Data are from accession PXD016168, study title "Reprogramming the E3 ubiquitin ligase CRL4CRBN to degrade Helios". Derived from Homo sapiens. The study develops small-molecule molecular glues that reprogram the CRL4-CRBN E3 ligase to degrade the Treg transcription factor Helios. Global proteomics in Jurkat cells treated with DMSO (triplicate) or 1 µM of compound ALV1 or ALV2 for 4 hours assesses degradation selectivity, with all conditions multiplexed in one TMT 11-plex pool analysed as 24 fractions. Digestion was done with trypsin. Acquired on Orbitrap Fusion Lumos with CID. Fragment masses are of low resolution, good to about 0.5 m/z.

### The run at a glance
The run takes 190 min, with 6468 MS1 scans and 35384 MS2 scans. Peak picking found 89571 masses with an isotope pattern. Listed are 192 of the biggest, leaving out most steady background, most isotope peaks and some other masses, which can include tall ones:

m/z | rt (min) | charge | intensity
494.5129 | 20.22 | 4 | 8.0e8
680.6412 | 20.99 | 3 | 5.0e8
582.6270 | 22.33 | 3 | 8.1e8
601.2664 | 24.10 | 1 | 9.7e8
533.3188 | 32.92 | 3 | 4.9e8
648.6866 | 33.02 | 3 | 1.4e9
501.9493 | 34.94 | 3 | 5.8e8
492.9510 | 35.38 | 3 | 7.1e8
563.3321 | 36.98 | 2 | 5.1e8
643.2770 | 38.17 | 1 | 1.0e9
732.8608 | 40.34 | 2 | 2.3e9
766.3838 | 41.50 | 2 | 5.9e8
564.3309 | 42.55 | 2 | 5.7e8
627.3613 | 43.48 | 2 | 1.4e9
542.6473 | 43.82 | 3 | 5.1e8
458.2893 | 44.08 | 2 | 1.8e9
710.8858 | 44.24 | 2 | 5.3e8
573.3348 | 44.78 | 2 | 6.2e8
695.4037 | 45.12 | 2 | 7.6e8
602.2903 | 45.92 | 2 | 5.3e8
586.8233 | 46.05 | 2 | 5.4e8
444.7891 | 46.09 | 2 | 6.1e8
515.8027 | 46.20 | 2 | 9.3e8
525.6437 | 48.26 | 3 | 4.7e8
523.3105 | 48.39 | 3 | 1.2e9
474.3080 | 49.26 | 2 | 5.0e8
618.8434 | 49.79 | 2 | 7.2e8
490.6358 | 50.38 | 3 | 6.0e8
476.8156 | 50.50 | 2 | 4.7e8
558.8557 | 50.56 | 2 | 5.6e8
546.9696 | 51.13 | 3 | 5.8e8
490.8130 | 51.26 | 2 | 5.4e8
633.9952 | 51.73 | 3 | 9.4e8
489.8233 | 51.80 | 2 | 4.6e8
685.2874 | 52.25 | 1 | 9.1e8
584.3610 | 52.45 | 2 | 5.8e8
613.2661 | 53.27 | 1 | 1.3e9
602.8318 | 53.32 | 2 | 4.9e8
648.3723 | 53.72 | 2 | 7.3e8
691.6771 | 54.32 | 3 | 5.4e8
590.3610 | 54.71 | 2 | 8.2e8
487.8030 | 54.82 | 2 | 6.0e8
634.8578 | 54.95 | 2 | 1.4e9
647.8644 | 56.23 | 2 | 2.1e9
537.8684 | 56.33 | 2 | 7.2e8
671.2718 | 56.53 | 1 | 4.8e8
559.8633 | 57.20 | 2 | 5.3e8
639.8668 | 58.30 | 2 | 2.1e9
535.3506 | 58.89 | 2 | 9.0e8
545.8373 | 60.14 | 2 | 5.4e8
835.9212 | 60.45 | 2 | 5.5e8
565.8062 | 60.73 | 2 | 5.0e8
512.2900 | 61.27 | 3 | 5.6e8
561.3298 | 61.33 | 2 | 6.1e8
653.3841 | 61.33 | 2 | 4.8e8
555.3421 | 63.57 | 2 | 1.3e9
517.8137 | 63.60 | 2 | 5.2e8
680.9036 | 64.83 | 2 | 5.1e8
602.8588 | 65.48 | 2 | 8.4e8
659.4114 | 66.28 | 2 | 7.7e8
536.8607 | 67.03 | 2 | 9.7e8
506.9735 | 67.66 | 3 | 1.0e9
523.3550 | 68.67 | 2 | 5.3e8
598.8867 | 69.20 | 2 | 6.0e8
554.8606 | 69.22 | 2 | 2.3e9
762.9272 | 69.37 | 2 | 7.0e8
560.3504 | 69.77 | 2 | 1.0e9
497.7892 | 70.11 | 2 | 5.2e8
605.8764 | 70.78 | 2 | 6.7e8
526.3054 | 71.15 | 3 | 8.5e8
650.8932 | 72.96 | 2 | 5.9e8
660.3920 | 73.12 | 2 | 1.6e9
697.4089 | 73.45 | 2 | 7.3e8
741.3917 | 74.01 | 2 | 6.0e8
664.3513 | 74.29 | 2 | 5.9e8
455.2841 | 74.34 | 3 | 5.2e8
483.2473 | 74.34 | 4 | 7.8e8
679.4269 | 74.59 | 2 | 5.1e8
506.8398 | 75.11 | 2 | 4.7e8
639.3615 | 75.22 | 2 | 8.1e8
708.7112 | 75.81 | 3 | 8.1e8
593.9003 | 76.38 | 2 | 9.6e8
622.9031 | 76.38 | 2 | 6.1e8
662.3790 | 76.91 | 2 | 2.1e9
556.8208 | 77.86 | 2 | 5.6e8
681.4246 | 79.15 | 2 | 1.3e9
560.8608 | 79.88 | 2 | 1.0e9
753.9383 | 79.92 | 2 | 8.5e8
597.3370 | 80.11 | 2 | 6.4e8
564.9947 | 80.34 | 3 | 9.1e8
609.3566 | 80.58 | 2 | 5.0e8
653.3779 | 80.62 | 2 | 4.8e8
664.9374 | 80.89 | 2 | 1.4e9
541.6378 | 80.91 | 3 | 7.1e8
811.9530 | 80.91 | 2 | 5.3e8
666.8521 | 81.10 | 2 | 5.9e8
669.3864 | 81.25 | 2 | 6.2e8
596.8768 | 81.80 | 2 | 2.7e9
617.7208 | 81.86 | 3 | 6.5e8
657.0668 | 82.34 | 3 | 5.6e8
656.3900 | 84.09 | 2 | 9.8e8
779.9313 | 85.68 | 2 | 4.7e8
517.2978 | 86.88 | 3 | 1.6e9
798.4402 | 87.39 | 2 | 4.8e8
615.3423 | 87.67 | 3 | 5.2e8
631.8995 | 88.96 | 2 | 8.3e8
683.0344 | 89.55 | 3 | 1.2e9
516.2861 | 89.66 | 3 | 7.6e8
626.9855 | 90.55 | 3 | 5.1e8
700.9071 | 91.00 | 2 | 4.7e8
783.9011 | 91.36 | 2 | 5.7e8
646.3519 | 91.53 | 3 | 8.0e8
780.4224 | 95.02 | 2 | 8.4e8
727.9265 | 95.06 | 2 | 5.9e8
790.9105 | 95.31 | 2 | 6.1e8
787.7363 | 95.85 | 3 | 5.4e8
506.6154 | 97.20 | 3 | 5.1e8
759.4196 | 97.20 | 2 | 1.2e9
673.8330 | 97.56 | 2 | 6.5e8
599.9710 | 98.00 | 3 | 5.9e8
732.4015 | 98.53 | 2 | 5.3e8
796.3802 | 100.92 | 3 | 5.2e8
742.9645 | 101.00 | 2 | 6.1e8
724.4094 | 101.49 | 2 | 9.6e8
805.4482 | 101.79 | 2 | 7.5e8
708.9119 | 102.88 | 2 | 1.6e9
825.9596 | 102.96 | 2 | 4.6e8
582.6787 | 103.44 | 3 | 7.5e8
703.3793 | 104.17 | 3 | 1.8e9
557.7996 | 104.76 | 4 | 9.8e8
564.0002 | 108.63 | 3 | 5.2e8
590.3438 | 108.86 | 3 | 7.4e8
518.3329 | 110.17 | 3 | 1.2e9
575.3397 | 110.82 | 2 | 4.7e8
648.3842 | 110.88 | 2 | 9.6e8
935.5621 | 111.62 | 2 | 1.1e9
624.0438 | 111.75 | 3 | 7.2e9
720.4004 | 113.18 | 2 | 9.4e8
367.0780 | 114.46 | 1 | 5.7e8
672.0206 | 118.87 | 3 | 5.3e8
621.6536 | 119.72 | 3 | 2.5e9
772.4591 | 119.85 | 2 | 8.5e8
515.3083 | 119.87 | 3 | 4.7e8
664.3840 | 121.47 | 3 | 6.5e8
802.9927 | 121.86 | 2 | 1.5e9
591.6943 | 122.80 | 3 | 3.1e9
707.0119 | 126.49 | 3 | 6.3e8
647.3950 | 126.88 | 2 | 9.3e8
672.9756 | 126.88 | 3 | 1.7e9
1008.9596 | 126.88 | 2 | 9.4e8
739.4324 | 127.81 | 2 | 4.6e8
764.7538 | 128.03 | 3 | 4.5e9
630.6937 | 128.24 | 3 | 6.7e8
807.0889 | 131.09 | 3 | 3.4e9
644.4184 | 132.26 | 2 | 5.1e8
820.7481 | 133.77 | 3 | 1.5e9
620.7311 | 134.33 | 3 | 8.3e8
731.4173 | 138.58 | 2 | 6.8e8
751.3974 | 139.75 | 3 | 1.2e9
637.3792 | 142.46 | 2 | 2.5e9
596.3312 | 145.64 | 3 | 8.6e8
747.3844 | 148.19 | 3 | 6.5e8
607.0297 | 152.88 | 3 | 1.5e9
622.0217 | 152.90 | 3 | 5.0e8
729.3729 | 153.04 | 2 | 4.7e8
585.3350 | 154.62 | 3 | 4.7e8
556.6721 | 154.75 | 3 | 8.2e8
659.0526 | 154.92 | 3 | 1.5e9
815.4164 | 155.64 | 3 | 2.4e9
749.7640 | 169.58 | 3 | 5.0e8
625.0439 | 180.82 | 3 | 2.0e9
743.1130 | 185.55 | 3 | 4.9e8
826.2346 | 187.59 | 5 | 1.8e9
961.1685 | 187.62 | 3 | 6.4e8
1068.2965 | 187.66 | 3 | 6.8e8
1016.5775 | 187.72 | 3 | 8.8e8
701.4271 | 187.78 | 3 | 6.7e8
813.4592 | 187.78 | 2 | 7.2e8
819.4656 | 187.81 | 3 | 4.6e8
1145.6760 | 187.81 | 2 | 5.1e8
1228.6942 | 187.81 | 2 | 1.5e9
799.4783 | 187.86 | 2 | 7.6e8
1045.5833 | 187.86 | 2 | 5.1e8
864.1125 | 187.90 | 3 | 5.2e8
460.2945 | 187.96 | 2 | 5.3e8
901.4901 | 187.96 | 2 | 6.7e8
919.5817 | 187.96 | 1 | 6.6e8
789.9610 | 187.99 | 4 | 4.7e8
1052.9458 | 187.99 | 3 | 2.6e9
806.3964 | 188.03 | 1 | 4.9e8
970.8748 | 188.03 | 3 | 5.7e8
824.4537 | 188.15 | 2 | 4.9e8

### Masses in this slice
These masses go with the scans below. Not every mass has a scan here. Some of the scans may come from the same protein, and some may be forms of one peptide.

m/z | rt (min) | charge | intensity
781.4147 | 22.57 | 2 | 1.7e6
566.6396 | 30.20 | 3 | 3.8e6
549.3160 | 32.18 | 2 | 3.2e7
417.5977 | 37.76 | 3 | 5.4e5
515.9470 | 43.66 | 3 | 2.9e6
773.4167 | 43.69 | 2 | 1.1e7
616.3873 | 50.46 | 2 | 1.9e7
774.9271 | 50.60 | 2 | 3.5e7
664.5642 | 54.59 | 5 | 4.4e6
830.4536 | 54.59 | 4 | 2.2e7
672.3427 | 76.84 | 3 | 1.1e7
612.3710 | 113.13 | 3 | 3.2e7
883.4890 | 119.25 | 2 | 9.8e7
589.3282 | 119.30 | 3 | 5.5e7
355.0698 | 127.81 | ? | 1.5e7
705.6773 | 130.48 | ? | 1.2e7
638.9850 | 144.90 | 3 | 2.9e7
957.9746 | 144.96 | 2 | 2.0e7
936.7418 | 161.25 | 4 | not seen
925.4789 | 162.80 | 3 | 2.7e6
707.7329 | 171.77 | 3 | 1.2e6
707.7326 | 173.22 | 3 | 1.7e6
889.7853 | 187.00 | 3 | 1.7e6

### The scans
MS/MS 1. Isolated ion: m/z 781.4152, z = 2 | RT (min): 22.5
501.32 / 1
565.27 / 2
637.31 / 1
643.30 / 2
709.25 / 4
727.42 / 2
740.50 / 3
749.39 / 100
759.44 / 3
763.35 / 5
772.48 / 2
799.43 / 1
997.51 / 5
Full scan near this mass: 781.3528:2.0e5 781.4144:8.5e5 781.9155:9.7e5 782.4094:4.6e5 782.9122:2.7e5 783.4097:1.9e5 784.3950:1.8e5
Fragment annotation: 997.51 [y10]; 565.27 [b3 +(tmt)-STM(ox)]; 763.35 [b5 +PT]; 772.48 [prec-H2O++]
Best match: (tmt)-STM(ox)PTPGNTAALR (60%)
From: Conserved oligomeric Golgi complex subunit 5 (COG5, Q9UP83), if the peptide is right

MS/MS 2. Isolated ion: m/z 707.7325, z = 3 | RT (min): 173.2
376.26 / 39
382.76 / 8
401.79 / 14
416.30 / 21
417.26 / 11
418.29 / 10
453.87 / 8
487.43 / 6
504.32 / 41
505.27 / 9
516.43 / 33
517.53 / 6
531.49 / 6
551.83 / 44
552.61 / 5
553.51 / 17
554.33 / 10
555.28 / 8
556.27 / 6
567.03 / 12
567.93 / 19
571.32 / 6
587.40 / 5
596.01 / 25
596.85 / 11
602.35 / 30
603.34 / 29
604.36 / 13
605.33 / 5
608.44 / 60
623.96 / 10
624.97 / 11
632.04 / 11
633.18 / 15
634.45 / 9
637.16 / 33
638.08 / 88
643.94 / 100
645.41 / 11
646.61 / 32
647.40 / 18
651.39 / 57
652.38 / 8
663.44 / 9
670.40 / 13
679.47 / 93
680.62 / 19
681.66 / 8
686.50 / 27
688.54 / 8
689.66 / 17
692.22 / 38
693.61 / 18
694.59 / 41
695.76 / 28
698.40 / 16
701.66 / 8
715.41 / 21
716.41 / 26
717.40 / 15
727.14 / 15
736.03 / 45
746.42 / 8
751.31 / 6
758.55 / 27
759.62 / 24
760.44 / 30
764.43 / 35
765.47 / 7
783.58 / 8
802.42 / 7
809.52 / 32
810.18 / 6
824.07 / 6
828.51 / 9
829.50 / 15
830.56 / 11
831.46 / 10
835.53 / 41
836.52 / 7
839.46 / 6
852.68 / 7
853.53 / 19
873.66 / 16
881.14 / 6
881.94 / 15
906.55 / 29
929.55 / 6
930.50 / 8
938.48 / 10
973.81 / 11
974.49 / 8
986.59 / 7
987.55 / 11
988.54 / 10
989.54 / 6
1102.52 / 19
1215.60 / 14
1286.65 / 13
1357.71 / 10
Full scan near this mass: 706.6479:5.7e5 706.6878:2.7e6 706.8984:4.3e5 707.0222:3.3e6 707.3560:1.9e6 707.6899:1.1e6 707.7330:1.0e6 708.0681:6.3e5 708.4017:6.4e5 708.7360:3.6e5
Fragment annotation: 376.26 [y1 +K(tmt)]; 504.32 [y2 +Q]; 651.39 [y3 +M(ox)]; 764.43 [y4 +I]; 382.76 [y4++]; 835.53 [y5 +A]; 906.55 [y6 +A]; 453.87 [y6++]; 881.14 [y15++]; 645.41 [b4]; 758.55 [b5 +L]; 974.49 [b7 +SE]; 516.43 [b8++ +G]; 1102.52 [b9 +A]; 551.83 [b9++]; 1215.60 [b10 +I]; 608.44 [b10++]; 1286.65 [b11 +A]; 643.94 [b11++]; 1357.71 [b12 +A]; 679.47 [b12++]; 736.03 [b13++ +I]; 809.52 [b14++ +M(ox)]; 873.66 [b15++ +Q]; 746.42 [y4-H2O]; 828.51 [b6-NH3]; 670.40 [b12-H2O++]; 727.14 [b13-H2O++]; 505.27 [y2 isotope]; 652.38 [y3 isotope]; 765.47 [y4 isotope]; 836.52 [y5 isotope]
Best match: (tmt)-MVGQLSEGAIAAIM(ox)QK(tmt) (99%)
From: Replication protein A 70 kDa DNA-binding subunit (RPA1, P27694)

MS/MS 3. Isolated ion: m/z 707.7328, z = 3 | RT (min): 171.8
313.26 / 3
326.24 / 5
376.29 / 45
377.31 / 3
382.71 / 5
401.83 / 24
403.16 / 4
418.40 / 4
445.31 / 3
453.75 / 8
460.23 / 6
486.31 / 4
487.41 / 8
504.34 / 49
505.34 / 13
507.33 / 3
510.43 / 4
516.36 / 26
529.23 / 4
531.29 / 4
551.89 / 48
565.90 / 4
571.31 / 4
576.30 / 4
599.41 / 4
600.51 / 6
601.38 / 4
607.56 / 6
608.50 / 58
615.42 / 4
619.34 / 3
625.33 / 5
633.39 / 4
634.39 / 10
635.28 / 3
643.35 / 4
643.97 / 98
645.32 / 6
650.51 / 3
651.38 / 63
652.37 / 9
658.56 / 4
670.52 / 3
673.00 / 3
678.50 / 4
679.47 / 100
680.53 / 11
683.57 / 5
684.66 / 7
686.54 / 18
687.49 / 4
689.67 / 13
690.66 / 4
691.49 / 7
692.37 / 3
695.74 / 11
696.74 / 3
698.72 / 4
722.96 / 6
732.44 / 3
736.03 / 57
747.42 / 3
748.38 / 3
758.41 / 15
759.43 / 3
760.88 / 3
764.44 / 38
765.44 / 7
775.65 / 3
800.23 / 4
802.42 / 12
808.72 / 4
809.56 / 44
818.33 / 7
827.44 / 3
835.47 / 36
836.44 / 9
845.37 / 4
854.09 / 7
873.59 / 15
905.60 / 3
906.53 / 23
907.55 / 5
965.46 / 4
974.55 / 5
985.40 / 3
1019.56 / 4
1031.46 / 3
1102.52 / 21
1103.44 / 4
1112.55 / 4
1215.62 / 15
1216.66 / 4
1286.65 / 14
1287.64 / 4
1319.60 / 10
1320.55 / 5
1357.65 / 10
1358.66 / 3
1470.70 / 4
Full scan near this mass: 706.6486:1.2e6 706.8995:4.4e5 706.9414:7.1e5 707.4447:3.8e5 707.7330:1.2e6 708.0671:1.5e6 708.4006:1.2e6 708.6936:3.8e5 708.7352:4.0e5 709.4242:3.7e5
Same precursor as scan 2. Recurring here: that scan's b14++, b15++, y1, y2, y3, y4, y5 and y6.
Fragment annotation: 376.29 [y1 +K(tmt)]; 504.34 [y2 +Q]; 651.38 [y3 +M(ox)]; 764.44 [y4 +I]; 835.47 [y5 +A]; 906.53 [y6 +A]; 1019.56 [y7 +I]; 460.23 [b2 +(tmt)-MV]; 645.32 [b4 +GQ]; 758.41 [b5 +L]; 845.37 [b6 +S]; 974.55 [b7 +E]; 1031.46 [b8 +G]; 516.36 [b8++]; 1102.52 [b9 +A]; 551.89 [b9++]; 1215.62 [b10 +I]; 608.50 [b10++]; 1286.65 [b11 +A]; 643.97 [b11++]; 1357.65 [b12 +A]; 679.47 [b12++]; 1470.70 [b13 +I]; 736.03 [b13++]; 809.56 [b14++ +M(ox)]; 873.59 [b15++ +Q]; 486.31 [y2-H2O]; 634.39 [y3-NH3]; 747.42 [y4-NH3]; 827.44 [b6-H2O]; 377.31 [y1 isotope]; 505.34 [y2 isotope]; 635.28 [y3-NH3 isotope]; 652.37 [y3 isotope]; 759.43 [b5 isotope]; 765.44 [y4 isotope]; 836.44 [y5 isotope]; 907.55 [y6 isotope]; 1103.44 [b9 isotope]; 1216.66 [b10 isotope]; 1287.64 [b11 isotope]; 1358.66 [b12 isotope]
Best match: (tmt)-MVGQLSEGAIAAIM(ox)QK(tmt) (99%)
From: Replication protein A 70 kDa DNA-binding subunit (RPA1, P27694)

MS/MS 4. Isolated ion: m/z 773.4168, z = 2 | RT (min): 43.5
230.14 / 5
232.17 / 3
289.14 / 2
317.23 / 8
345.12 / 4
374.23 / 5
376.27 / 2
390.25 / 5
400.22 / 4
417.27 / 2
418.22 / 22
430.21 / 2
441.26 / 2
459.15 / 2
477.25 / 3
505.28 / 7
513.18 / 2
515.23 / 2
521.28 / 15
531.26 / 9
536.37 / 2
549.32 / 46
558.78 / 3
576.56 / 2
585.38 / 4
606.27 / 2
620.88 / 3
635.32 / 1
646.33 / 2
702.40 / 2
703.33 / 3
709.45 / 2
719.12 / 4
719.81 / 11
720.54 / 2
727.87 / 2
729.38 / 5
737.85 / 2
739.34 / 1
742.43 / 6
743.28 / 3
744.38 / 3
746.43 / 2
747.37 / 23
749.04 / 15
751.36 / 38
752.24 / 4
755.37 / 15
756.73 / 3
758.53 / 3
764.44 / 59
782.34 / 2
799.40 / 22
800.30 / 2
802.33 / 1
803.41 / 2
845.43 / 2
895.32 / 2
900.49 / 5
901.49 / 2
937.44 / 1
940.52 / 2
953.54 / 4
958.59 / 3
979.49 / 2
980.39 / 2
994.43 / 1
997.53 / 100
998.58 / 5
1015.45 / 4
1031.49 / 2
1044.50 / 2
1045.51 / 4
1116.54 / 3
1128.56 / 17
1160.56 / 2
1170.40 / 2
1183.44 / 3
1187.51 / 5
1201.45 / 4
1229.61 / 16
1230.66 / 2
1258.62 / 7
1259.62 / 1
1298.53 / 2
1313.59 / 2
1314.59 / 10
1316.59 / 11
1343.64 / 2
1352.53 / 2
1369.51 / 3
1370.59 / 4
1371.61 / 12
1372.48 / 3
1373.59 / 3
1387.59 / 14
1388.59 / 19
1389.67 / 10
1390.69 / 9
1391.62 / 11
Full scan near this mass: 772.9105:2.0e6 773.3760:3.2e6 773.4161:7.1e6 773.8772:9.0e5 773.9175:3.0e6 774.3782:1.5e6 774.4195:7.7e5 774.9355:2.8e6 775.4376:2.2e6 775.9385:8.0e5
Fragment annotation: 430.21 [y4]; 702.40 [y7 +GNT]; 799.40 [y8 +P]; 900.49 [y9 +T]; 997.53 [y10 +P]; 1128.56 [y11 +M]; 1229.61 [y12 +T]; 317.23 [b1 +(tmt)-S]; 418.22 [b2 +T]; 549.32 [b3 +M]; 747.37 [b5 +PT]; 901.49 [b7 +PG]; 1015.45 [b8 +N]; 1116.54 [b9 +T]; 1187.51 [b10 +A]; 1258.62 [b11 +A]; 1371.61 [b12 +L]; 782.34 [y8-NH3]; 979.49 [y10-H2O]; 729.38 [b5-H2O]; 289.14 [a1]; 390.25 [a2]; 521.28 [a3]; 531.26 [y5 or b3-H2O]; 764.44 [prec-H2O++]; 800.30 [y8 isotope]; 1259.62 [b11 isotope]; 1372.48 [b12 isotope]
Best match: (tmt)-STMPTPGNTAALR (99%)
From: Conserved oligomeric Golgi complex subunit 5 (COG5, Q9UP83)

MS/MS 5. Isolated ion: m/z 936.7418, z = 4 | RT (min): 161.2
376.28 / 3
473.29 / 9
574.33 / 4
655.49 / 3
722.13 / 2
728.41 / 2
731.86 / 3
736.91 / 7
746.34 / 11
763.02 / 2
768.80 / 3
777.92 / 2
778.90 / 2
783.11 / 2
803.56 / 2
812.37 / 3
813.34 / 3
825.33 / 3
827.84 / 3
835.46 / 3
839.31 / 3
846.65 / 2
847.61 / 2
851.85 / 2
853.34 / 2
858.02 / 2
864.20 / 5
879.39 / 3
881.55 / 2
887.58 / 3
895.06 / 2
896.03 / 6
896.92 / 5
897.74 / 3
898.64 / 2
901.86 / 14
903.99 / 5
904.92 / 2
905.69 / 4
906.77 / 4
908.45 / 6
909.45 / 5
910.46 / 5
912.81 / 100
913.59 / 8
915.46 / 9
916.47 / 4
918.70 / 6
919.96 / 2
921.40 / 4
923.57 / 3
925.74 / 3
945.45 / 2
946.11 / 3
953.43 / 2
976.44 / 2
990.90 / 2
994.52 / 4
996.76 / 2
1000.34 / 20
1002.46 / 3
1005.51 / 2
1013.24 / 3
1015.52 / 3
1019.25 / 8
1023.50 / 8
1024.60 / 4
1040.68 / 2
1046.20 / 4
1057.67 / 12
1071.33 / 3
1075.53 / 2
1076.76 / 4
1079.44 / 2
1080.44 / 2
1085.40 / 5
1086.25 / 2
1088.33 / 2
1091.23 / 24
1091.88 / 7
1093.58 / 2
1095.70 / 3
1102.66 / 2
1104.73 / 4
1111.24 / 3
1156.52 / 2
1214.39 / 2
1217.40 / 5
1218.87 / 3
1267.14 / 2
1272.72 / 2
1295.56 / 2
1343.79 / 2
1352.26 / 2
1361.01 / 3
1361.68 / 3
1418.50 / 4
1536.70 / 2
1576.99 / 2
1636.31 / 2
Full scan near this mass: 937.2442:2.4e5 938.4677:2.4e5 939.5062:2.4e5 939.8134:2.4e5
Fragment annotation: 376.28 [y1 +K(tmt)]; 473.29 [y2 +P]; 574.33 [y3 +T]; 746.34 [y5 +GD]; 1023.50 [y7 +NY]; 1536.70 [y12]; 919.96 [y15++ +SNT]; 994.52 [b7]; 1104.73 [b19++]; 1000.34 [b26+++]; 1057.67 [b28+++ +GD]; 1005.51 [y7-H2O]; 901.86 [b24-H2O+++]; 1024.60 [y7 isotope]
Best match: (tmt)-RPSAEHSLSIGSLLDISNTPESSINYGDTPK(tmt) (99%)
From: Protein ECT2 (ECT2, Q9H8V3)

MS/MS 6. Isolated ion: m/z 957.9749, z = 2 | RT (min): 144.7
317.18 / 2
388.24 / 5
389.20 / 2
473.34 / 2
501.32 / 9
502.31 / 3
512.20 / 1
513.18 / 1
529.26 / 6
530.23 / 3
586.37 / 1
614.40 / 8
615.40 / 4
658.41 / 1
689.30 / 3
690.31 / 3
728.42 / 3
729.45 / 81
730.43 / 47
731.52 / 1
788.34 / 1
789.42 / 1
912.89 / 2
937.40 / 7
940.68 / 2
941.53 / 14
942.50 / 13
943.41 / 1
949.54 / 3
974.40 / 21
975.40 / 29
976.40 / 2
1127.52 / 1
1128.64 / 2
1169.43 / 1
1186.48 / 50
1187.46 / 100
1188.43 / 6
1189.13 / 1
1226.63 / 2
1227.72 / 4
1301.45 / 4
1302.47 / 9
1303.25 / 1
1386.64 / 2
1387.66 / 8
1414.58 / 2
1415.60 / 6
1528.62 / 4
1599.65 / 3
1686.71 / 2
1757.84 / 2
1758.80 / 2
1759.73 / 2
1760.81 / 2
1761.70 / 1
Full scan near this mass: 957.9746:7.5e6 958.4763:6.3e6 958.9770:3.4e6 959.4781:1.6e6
Fragment annotation: 529.26 [y4]; 689.30 [y5 +C(cam)]; 788.34 [y6 +V]; 974.40 [y7 +W]; 1186.48 [y9 +PD]; 1301.45 [y10 +D]; 1414.58 [y11 +L]; 388.24 [b2 +(tmt)-SA]; 501.32 [b3 +L]; 614.40 [b4 +L]; 729.45 [b5 +D]; 941.53 [b7 +PD]; 1226.63 [b9 +WV]; 1386.64 [b10 +C(cam)]; 473.34 [a3]; 389.20 [b2 isotope]; 502.31 [b3 isotope]; 530.23 [y4 isotope]; 730.43 [b5 isotope]
Best match: (tmt)-SALLDPDWVC(cam)PPC(cam)R (99%)
From: Cell division cycle-associated 7-like protein (CDCA7L, Q96GN5)

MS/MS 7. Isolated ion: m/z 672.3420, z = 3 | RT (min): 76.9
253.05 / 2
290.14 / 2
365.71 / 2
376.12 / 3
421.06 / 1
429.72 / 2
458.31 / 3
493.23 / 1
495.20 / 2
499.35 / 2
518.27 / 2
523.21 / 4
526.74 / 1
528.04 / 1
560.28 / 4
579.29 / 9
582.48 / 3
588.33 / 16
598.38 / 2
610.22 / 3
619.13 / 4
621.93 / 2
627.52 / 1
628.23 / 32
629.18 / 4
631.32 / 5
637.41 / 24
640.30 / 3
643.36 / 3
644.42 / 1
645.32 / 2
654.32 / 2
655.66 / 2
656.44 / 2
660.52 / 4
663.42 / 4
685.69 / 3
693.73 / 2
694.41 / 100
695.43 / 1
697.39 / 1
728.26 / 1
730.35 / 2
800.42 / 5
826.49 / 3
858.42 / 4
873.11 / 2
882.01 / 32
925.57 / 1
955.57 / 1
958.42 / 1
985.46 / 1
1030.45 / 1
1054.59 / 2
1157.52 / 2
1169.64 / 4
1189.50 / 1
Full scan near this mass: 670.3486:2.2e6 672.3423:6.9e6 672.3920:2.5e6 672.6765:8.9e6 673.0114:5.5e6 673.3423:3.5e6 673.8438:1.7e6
Fragment annotation: 253.05 [y2 +FS]; 628.23 [y5 +PDY]; 579.29 [y8++ +GDK(tmt)]; 643.36 [y9++ +Q]; 560.28 [b3 +(tmt)-SEN]; 730.35 [b5 +LG]; 858.42 [b6 +Q]; 458.31 [b7++ +G]; 694.41 [b9++ +DK(tmt)]; 800.42 [b11++ +PD]; 882.01 [b12++ +Y]; 610.22 [y5-H2O]; 645.32 [a4]; 629.18 [y5 isotope]
Best match: (tmt)-SENLGQGDK(tmt)PDYFS (99%)
From: Replication protein A 70 kDa DNA-binding subunit (RPA1, P27694)

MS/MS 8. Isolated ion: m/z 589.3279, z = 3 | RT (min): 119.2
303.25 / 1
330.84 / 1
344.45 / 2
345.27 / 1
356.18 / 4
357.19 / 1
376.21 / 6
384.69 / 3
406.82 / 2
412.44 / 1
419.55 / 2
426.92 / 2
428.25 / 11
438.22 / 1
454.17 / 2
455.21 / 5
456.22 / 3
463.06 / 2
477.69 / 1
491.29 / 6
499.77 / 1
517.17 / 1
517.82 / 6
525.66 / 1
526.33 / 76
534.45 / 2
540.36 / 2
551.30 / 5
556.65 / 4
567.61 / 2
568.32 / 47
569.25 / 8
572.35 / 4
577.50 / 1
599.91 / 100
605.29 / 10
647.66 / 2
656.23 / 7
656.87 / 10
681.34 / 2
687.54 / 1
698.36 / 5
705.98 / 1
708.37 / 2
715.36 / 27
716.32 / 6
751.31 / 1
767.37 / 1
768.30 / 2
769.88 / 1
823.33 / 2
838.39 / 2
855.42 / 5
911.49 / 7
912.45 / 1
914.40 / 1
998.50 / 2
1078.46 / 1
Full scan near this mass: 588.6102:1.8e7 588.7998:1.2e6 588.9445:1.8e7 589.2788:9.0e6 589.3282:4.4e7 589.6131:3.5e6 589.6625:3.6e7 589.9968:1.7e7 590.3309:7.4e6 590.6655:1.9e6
Fragment annotation: 376.21 [y1 +K(tmt)]; 491.29 [y2 +D]; 605.29 [y3 +N]; 768.30 [y4 +Y]; 384.69 [y4++]; 855.42 [y5 +S]; 428.25 [y5++]; 526.33 [y7++ +PV]; 599.91 [y8++ +F]; 656.23 [y9++ +I]; 356.18 [b3 +LNQ]; 455.21 [b4 +V]; 568.32 [b5 +I]; 715.36 [b6 +F]; 911.49 [b8 +PV]; 998.50 [b9 +S]; 838.39 [y5-NH3]; 551.30 [b5-NH3]; 698.36 [b6-NH3]; 572.35 [b10-H2O++]; 569.25 [b5 isotope]; 716.32 [b6 isotope]; 912.45 [b8 isotope]
Best match: LNQVIFPVSYNDK(tmt) (99%)
From: N-alpha-acetyltransferase 50 (NAA50, Q9GZZ1)

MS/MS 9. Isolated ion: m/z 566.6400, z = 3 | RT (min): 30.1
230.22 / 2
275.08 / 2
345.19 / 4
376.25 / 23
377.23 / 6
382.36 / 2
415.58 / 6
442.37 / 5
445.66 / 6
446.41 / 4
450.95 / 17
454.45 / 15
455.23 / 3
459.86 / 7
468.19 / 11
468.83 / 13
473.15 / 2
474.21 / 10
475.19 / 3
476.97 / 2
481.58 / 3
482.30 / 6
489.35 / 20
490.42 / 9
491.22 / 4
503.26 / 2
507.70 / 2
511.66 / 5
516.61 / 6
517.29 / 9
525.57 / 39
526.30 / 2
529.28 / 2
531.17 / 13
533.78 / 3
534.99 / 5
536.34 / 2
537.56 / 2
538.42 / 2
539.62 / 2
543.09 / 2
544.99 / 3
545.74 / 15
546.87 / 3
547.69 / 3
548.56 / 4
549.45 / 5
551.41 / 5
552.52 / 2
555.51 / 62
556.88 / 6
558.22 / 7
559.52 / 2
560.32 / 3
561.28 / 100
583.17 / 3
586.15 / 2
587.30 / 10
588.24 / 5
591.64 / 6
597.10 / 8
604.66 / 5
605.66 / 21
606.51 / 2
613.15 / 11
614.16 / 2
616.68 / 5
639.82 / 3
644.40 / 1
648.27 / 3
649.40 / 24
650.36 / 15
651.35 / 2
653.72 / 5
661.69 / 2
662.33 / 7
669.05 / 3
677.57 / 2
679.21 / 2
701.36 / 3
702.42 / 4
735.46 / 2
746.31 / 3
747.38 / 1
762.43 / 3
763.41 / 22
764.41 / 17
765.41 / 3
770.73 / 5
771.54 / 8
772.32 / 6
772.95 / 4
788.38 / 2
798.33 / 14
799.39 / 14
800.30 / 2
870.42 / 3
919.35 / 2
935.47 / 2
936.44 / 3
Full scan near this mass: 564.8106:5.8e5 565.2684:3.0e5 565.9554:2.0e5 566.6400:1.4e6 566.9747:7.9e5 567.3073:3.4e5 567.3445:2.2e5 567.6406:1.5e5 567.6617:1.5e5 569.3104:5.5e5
Fragment annotation: 376.25 [y1 +K(tmt)]; 489.35 [y2 +I]; 649.40 [y3 +C(cam)]; 763.41 [y4 +N]; 450.95 [y5++ +H]; 613.15 [y8++ +LPN]; 345.19 [b1 +(tmt)-D]; 474.21 [b2 +E]; 587.30 [b3 +L]; 798.33 [b5 +PN]; 935.47 [b6 +H]; 468.19 [b6++]; 525.57 [b7++ +N]; 605.66 [b8++ +C(cam)]; 377.23 [y1 isotope]; 475.19 [b2 isotope]; 490.42 [y2 isotope]; 588.24 [b3 isotope]
Best match: (tmt)-DELPNHNC(cam)IK(tmt) (99%)
From: E3 ubiquitin-protein ligase NRDP1 (RNF41, Q9H4P4)

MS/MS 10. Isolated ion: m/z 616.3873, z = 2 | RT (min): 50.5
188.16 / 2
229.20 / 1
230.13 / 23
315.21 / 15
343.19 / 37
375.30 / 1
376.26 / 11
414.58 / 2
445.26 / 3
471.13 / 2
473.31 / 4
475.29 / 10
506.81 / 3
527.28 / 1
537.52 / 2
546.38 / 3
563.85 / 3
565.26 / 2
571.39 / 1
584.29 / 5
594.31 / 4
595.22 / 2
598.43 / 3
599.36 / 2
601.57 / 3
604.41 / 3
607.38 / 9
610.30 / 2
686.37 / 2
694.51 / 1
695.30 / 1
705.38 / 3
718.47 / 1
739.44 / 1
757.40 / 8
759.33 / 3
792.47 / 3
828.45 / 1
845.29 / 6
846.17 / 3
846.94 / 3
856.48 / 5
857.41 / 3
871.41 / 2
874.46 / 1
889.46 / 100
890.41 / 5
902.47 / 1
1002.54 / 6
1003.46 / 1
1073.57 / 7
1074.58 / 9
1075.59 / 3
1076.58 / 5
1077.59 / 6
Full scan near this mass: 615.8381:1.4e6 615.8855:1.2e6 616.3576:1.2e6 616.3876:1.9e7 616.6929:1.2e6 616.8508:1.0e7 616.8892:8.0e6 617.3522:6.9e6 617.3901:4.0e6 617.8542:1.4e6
Fragment annotation: 376.26 [y1 +K(tmt)]; 475.29 [y2 +V]; 604.41 [y3 +E]; 705.38 [y4 +T]; 792.47 [y5 +S]; 889.46 [y6 +P]; 445.26 [y6++]; 343.19 [b1 +(tmt)-L]; 527.28 [b3 +PS]; 757.40 [b5 +TE]; 856.48 [b6 +V]; 871.41 [y6-H2O]; 610.30 [b4-H2O]; 315.21 [a1]; 607.38 [prec-H2O++]; 857.41 [b6 isotope]; 890.41 [y6 isotope]
Best match: (tmt)-LPSTEVK(tmt) (95%) or (tmt)-IPSTEVK(tmt) (5%)
Leucine and isoleucine cannot be told apart here.
From: Isoform 4 of Nuclear factor NF-kappa-B p100 subunit (NFKB2, Q00653-4) (or a close relative)

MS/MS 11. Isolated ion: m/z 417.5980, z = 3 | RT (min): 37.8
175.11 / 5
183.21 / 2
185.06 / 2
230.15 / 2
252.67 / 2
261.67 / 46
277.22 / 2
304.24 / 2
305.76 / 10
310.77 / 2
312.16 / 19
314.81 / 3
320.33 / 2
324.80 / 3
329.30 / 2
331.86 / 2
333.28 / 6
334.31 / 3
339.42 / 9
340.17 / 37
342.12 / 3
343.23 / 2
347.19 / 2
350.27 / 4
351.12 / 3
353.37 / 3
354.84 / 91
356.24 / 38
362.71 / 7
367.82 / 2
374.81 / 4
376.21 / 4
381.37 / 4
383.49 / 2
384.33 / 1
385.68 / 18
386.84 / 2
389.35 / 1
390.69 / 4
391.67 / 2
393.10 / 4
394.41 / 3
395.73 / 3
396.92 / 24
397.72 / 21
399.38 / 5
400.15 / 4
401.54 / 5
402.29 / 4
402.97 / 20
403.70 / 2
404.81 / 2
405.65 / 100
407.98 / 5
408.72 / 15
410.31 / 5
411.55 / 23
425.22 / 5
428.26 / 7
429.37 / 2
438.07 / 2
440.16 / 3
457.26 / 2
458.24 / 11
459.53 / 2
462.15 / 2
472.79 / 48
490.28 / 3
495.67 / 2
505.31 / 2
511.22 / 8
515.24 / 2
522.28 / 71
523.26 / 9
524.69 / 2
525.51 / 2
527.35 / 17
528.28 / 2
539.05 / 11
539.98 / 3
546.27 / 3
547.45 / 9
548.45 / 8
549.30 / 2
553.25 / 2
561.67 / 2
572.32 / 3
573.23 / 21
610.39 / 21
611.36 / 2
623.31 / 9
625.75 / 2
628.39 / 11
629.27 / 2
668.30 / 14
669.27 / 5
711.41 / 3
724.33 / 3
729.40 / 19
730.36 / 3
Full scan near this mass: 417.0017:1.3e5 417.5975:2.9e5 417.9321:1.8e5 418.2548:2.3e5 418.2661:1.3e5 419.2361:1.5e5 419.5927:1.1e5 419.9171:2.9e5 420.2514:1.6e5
Fragment annotation: 175.11 [y1 +R]; 312.16 [y2 +H]; 425.22 [y3 +L]; 522.28 [y4 +P]; 261.67 [y4++]; 623.31 [y5 +T]; 724.33 [y6 +T]; 362.71 [y6++]; 329.30 [b1 +(tmt)-V]; 428.26 [b2 +V]; 527.35 [b3 +V]; 628.39 [b4 +T]; 729.40 [b5 +T]; 539.05 [b8++ +PLH]; 410.31 [b2-H2O]; 610.39 [b4-H2O]; 305.76 [b4-H2O++]; 356.24 [b5-H2O++]; 429.37 [b2 isotope]; 523.26 [y4 isotope]; 528.28 [b3 isotope]; 611.36 [b4-H2O isotope]; 629.27 [b4 isotope]; 730.36 [b5 isotope]
Best match: (tmt)-VVVTTPLHR (99%)
From: Myb-related protein B (MYBL2, P10244)

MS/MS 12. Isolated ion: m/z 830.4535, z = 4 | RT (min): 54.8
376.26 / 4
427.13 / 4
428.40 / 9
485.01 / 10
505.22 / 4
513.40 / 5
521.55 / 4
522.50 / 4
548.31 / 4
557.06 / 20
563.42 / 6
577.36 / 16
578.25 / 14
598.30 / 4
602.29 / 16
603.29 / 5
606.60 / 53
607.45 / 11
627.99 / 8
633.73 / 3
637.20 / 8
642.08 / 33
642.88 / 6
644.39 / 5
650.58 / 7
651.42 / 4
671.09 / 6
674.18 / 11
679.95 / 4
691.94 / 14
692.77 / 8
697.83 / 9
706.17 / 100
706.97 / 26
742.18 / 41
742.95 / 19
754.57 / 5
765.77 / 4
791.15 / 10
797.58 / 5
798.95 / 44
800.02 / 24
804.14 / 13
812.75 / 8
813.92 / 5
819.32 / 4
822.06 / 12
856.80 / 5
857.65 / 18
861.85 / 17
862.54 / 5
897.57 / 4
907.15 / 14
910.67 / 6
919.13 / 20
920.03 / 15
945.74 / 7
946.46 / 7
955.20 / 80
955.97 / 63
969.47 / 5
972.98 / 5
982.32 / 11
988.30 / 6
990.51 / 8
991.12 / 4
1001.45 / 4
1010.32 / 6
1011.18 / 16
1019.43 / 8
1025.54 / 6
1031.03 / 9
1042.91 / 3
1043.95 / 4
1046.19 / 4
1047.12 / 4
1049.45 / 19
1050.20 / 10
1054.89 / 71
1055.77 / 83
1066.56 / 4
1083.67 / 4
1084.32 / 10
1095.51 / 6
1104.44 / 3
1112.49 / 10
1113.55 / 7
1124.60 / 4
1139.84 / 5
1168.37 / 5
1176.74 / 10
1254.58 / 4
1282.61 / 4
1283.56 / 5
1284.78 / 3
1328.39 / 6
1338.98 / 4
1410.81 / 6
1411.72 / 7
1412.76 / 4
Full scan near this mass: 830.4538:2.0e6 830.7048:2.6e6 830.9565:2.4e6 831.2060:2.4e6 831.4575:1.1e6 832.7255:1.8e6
Fragment annotation: 376.26 [y1 +K(tmt)]; 505.22 [y2 +E]; 602.29 [y3 +P]; 1112.49 [y7]; 557.06 [y7++]; 606.60 [y8++ +V]; 1411.72 [y10 +AE]; 742.18 [y11++ +A]; 955.20 [y15++]; 1083.67 [y17++ +EQ]; 644.39 [b2 +(tmt)-GK(tmt)]; 428.40 [b4++ +PN]; 485.01 [b5++ +I]; 1025.54 [b6 +G]; 577.36 [b7++ +Q]; 1282.61 [b8 +E]; 642.08 [b8++]; 1410.81 [b9 +Q]; 706.17 [b9++]; 804.14 [b11++ +PV]; 861.85 [b12++ +D]; 919.13 [b13++ +D]; 1054.89 [b16++ +AAE]; 603.29 [y3 isotope]; 1113.55 [y7 isotope]; 1412.76 [y10 isotope]
Best match: (tmt)-GK(tmt)PNIGQEQPVDDAAEVPQREPEK(tmt) (99%)
From: Isoform 2 of Protein OS-9 (OS9, Q13438-2) (or a close relative)

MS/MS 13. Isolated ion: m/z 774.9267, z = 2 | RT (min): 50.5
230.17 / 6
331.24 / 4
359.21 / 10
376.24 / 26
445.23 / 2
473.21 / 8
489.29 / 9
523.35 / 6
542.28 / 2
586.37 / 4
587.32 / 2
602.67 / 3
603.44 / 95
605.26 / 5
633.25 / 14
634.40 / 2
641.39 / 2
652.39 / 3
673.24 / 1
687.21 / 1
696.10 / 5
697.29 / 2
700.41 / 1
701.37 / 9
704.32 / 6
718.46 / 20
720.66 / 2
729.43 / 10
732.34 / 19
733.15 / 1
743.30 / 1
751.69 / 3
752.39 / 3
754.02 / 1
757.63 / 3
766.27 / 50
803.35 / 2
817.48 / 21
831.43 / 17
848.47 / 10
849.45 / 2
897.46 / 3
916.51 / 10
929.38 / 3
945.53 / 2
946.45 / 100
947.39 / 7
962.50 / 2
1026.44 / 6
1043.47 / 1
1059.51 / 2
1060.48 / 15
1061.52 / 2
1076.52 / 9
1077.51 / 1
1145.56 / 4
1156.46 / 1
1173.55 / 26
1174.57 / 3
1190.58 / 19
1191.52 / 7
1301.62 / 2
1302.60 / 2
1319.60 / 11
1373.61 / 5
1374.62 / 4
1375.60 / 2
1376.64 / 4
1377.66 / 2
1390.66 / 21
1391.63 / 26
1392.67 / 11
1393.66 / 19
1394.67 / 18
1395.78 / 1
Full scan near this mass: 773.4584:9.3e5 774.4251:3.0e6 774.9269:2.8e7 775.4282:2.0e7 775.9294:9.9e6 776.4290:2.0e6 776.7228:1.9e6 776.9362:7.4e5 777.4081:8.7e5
Fragment annotation: 376.24 [y1 +K(tmt)]; 489.29 [y2 +I]; 603.44 [y3 +N]; 718.46 [y4 +D]; 817.48 [y5 +V]; 916.51 [y6 +V]; 1076.52 [y7 +C(cam)]; 1190.58 [y8 +N]; 359.21 [b1 +(tmt)-E]; 473.21 [b2 +N]; 633.25 [b3 +C(cam)]; 732.34 [b4 +V]; 831.43 [b5 +V]; 946.45 [b6 +D]; 1060.48 [b7 +N]; 1173.55 [b8 +I]; 586.37 [y3-NH3]; 701.37 [y4-NH3]; 929.38 [b6-NH3]; 331.24 [a1]; 605.26 [a3]; 704.32 [a4]; 1145.56 [a8]; 766.27 [prec-H2O++]; 587.32 [y3-NH3 isotope]; 634.40 [b3 isotope]; 733.15 [b4 isotope]; 947.39 [b6 isotope]; 1061.52 [b7 isotope]; 1077.51 [y7 isotope]; 1174.57 [b8 isotope]; 1191.52 [y8 isotope]
Best match: (tmt)-ENC(cam)VVDNIK(tmt) (99%)
From: DNA-directed RNA polymerase I subunit RPA2 (POLR1B, Q9H9Y6)

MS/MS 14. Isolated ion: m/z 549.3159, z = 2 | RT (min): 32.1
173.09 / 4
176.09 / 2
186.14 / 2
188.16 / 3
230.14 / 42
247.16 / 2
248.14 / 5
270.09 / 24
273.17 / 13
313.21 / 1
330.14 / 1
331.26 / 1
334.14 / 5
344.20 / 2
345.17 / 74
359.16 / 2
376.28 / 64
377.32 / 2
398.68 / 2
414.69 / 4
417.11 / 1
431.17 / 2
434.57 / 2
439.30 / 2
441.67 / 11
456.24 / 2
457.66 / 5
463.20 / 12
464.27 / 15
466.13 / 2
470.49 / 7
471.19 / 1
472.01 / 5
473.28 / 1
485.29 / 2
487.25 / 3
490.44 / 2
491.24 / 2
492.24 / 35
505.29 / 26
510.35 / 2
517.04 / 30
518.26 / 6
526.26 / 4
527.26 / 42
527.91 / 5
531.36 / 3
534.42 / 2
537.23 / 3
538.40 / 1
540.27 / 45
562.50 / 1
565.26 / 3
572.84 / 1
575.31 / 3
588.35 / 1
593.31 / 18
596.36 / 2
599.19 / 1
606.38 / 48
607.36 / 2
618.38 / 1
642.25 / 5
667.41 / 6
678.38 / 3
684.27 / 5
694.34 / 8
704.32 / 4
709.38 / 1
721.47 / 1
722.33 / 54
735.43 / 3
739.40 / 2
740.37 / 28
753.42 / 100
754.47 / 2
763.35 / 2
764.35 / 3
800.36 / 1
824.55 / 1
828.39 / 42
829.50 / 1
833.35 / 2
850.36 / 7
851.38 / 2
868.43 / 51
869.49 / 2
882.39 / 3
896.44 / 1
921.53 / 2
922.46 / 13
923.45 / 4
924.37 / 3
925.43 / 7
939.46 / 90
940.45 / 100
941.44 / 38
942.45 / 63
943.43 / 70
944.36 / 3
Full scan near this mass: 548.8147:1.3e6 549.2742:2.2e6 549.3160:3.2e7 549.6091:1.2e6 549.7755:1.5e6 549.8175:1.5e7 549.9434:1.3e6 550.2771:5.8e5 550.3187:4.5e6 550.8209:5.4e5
Fragment annotation: -
Best match: unidentified

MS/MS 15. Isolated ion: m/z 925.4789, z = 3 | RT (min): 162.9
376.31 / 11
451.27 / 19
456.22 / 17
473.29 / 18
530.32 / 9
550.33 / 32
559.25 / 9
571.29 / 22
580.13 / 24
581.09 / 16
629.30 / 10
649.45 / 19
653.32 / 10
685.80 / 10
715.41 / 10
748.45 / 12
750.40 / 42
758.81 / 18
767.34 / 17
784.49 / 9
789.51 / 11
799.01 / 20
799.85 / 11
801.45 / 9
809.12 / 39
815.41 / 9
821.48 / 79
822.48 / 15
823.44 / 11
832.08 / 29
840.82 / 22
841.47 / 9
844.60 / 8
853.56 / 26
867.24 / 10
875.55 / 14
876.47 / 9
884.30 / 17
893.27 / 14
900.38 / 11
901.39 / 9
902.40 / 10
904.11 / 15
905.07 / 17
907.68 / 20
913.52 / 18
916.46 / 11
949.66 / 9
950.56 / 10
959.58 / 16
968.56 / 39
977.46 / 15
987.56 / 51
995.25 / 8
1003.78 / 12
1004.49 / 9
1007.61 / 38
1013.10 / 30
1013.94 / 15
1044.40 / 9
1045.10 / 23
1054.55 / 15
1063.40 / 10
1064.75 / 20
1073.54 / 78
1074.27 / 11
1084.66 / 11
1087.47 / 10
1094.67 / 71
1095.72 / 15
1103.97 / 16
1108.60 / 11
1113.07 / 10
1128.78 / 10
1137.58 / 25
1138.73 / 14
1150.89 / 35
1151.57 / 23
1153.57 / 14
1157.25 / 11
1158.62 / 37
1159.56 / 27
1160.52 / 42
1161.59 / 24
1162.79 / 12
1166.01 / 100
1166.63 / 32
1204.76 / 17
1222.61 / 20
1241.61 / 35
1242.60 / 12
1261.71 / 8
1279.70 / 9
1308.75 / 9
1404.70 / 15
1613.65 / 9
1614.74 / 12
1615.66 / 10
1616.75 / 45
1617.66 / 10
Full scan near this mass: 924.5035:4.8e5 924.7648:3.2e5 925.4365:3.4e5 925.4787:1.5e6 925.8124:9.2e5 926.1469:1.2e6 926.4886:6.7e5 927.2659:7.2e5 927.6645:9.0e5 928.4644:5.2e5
Fragment annotation: 451.27 [y3 +YLR]; 550.33 [y4 +V]; 649.45 [y5 +V]; 750.40 [y6 +T]; 821.48 [y7 +A]; 1007.61 [y9 +SV]; 1094.67 [y10 +S]; 1241.61 [y11 +F]; 1404.70 [y12 +Y]; 1616.75 [y14 +PD]; 809.12 [y14++]; 987.56 [y15++ +K(tmt)]; 1045.10 [y16++ +D]; 1073.54 [y17++ +G]; 1137.58 [y18++ +Q]; 1166.01 [y19++ +G]; 1222.61 [y20++ +L]; 1279.70 [y21++ +N]; 629.30 [b6]; 1158.62 [b9 +GDK(tmt)]; 685.80 [b11++ +PD]; 767.34 [b12++ +Y]; 840.82 [b13++ +F]; 977.46 [b16++ +SSV]; 1013.10 [b17++ +A]; 1113.07 [b19++ +TV]; 832.08 [b13-H2O++]; 875.55 [b14-H2O++]; 968.56 [b16-H2O++]; 1054.55 [b18-H2O++]; 822.48 [y7 isotope]; 1095.72 [y10 isotope]; 1159.56 [b9 isotope]; 1242.60 [y11 isotope]; 1617.66 [y14 isotope]
Best match: SENLGQGDK(tmt)PDYFSSVATVVYLR (99%)
From: Replication protein A 70 kDa DNA-binding subunit (RPA1, P27694)

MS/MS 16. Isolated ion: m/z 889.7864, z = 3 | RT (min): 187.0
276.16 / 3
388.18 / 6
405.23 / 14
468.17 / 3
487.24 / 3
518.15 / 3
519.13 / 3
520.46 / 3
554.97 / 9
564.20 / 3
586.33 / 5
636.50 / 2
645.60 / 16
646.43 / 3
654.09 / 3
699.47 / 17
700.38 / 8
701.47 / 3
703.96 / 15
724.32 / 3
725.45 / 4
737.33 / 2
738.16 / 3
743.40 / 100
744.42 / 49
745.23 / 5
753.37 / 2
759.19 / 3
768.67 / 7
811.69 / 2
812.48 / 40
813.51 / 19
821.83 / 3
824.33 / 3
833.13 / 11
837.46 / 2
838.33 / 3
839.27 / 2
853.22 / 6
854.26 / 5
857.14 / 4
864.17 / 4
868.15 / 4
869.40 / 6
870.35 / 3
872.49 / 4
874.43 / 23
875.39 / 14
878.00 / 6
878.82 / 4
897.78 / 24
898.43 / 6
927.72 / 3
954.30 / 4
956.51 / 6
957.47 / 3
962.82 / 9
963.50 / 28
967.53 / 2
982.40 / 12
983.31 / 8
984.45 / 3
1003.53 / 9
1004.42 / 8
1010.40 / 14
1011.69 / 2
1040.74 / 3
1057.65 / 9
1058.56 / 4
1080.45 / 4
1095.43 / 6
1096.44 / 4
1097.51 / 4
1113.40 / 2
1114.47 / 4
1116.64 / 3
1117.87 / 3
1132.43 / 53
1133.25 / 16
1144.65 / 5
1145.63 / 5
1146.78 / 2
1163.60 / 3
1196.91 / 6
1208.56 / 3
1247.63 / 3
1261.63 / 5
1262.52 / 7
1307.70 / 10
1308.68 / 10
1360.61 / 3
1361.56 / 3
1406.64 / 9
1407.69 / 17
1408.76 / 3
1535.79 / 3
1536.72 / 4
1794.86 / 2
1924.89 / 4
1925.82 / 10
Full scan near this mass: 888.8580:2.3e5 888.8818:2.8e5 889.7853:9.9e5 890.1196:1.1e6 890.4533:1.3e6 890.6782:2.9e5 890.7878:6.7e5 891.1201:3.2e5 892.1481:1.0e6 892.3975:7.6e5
Fragment annotation: 276.16 [y2 +TR]; 405.23 [y3 +E]; 743.40 [y6 +PQI]; 874.43 [y7 +M]; 1003.53 [y8 +E]; 1132.43 [y9 +E]; 1261.63 [y10 +E]; 1360.61 [y11 +V]; 586.33 [b3 +(tmt)-ENL]; 699.47 [b4 +L]; 812.48 [b5 +I]; 956.51 [b7 +GS]; 1057.65 [b8 +T]; 1144.65 [b9 +S]; 1307.70 [b10 +Y]; 1406.64 [b11 +V]; 703.96 [b11++]; 1535.79 [b12 +E]; 833.13 [b13++ +E]; 897.78 [b14++ +E]; 1924.89 [b15 +M]; 962.82 [b15++]; 1011.69 [b16++ +P]; 388.18 [y3-NH3]; 725.45 [y6-H2O]; 1114.47 [y9-H2O]; 645.60 [b10-H2O++]; 1116.64 [a9]; 700.38 [b4 isotope]; 744.42 [y6 isotope]; 813.51 [b5 isotope]; 875.39 [y7 isotope]; 957.47 [b7 isotope]; 1058.56 [b8 isotope]; 1133.25 [y9 isotope]; 1145.63 [b9 isotope]; 1308.68 [b10 isotope]
Best match: (tmt)-ENLLIGSTSYVEEEMPQIETR (99%)
From: Protein ECT2 (ECT2, Q9H8V3)

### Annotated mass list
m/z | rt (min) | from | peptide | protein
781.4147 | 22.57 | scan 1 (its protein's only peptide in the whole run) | (tmt)-STM(ox)PTPGNTAALR (uncertain) | COG5, if the peptide is right (rests on one peptide)
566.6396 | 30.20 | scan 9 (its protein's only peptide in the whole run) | (tmt)-DELPNHNC(cam)IK(tmt) | RNF41 (rests on one peptide)
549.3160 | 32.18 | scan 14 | unlabelled | -
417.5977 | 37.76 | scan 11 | (tmt)-VVVTTPLHR | MYBL2
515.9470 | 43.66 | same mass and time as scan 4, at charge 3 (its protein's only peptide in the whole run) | (tmt)-STMPTPGNTAALR | COG5 (rests on one peptide)
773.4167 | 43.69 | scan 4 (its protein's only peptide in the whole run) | (tmt)-STMPTPGNTAALR | COG5 (rests on one peptide)
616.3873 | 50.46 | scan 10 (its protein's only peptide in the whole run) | (tmt)-LPSTEVK(tmt) | NFKB2 (or a close relative) (rests on one peptide)
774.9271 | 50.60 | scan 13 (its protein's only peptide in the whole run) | (tmt)-ENC(cam)VVDNIK(tmt) | POLR1B (rests on one peptide)
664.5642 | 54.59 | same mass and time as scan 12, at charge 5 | (tmt)-GK(tmt)PNIGQEQPVDDAAEVPQREPEK(tmt) | OS9 (or a close relative)
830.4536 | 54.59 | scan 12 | (tmt)-GK(tmt)PNIGQEQPVDDAAEVPQREPEK(tmt) | OS9 (or a close relative)
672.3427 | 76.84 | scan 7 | (tmt)-SENLGQGDK(tmt)PDYFS | RPA1
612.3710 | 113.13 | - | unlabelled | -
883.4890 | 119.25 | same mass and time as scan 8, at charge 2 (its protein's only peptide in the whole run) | LNQVIFPVSYNDK(tmt) | NAA50 (rests on one peptide)
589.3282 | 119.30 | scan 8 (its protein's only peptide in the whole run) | LNQVIFPVSYNDK(tmt) | NAA50 (rests on one peptide)
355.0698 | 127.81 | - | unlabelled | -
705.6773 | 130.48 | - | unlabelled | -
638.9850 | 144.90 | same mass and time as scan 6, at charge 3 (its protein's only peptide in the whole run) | (tmt)-SALLDPDWVC(cam)PPC(cam)R | CDCA7L (rests on one peptide)
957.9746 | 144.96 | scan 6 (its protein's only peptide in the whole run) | (tmt)-SALLDPDWVC(cam)PPC(cam)R | CDCA7L (rests on one peptide)
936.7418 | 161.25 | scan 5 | (tmt)-RPSAEHSLSIGSLLDISNTPESSINYGDTPK(tmt) | ECT2
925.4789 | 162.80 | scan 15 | SENLGQGDK(tmt)PDYFSSVATVVYLR | RPA1
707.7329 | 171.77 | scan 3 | (tmt)-MVGQLSEGAIAAIM(ox)QK(tmt) | RPA1
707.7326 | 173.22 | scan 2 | (tmt)-MVGQLSEGAIAAIM(ox)QK(tmt) | RPA1
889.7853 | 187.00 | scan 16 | (tmt)-ENLLIGSTSYVEEEMPQIETR | ECT2

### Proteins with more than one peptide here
- Scans 2, 3, 7 and 15: 3 peptides of Replication protein A 70 kDa DNA-binding subunit (RPA1, P27694). These scans cover residues 1-16 and 450-472 of its 616 residues.
- Scans 5 and 16: 2 peptides of Protein ECT2 (ECT2, Q9H8V3). These scans cover residues 32-52 and 404-434 of its 914 residues.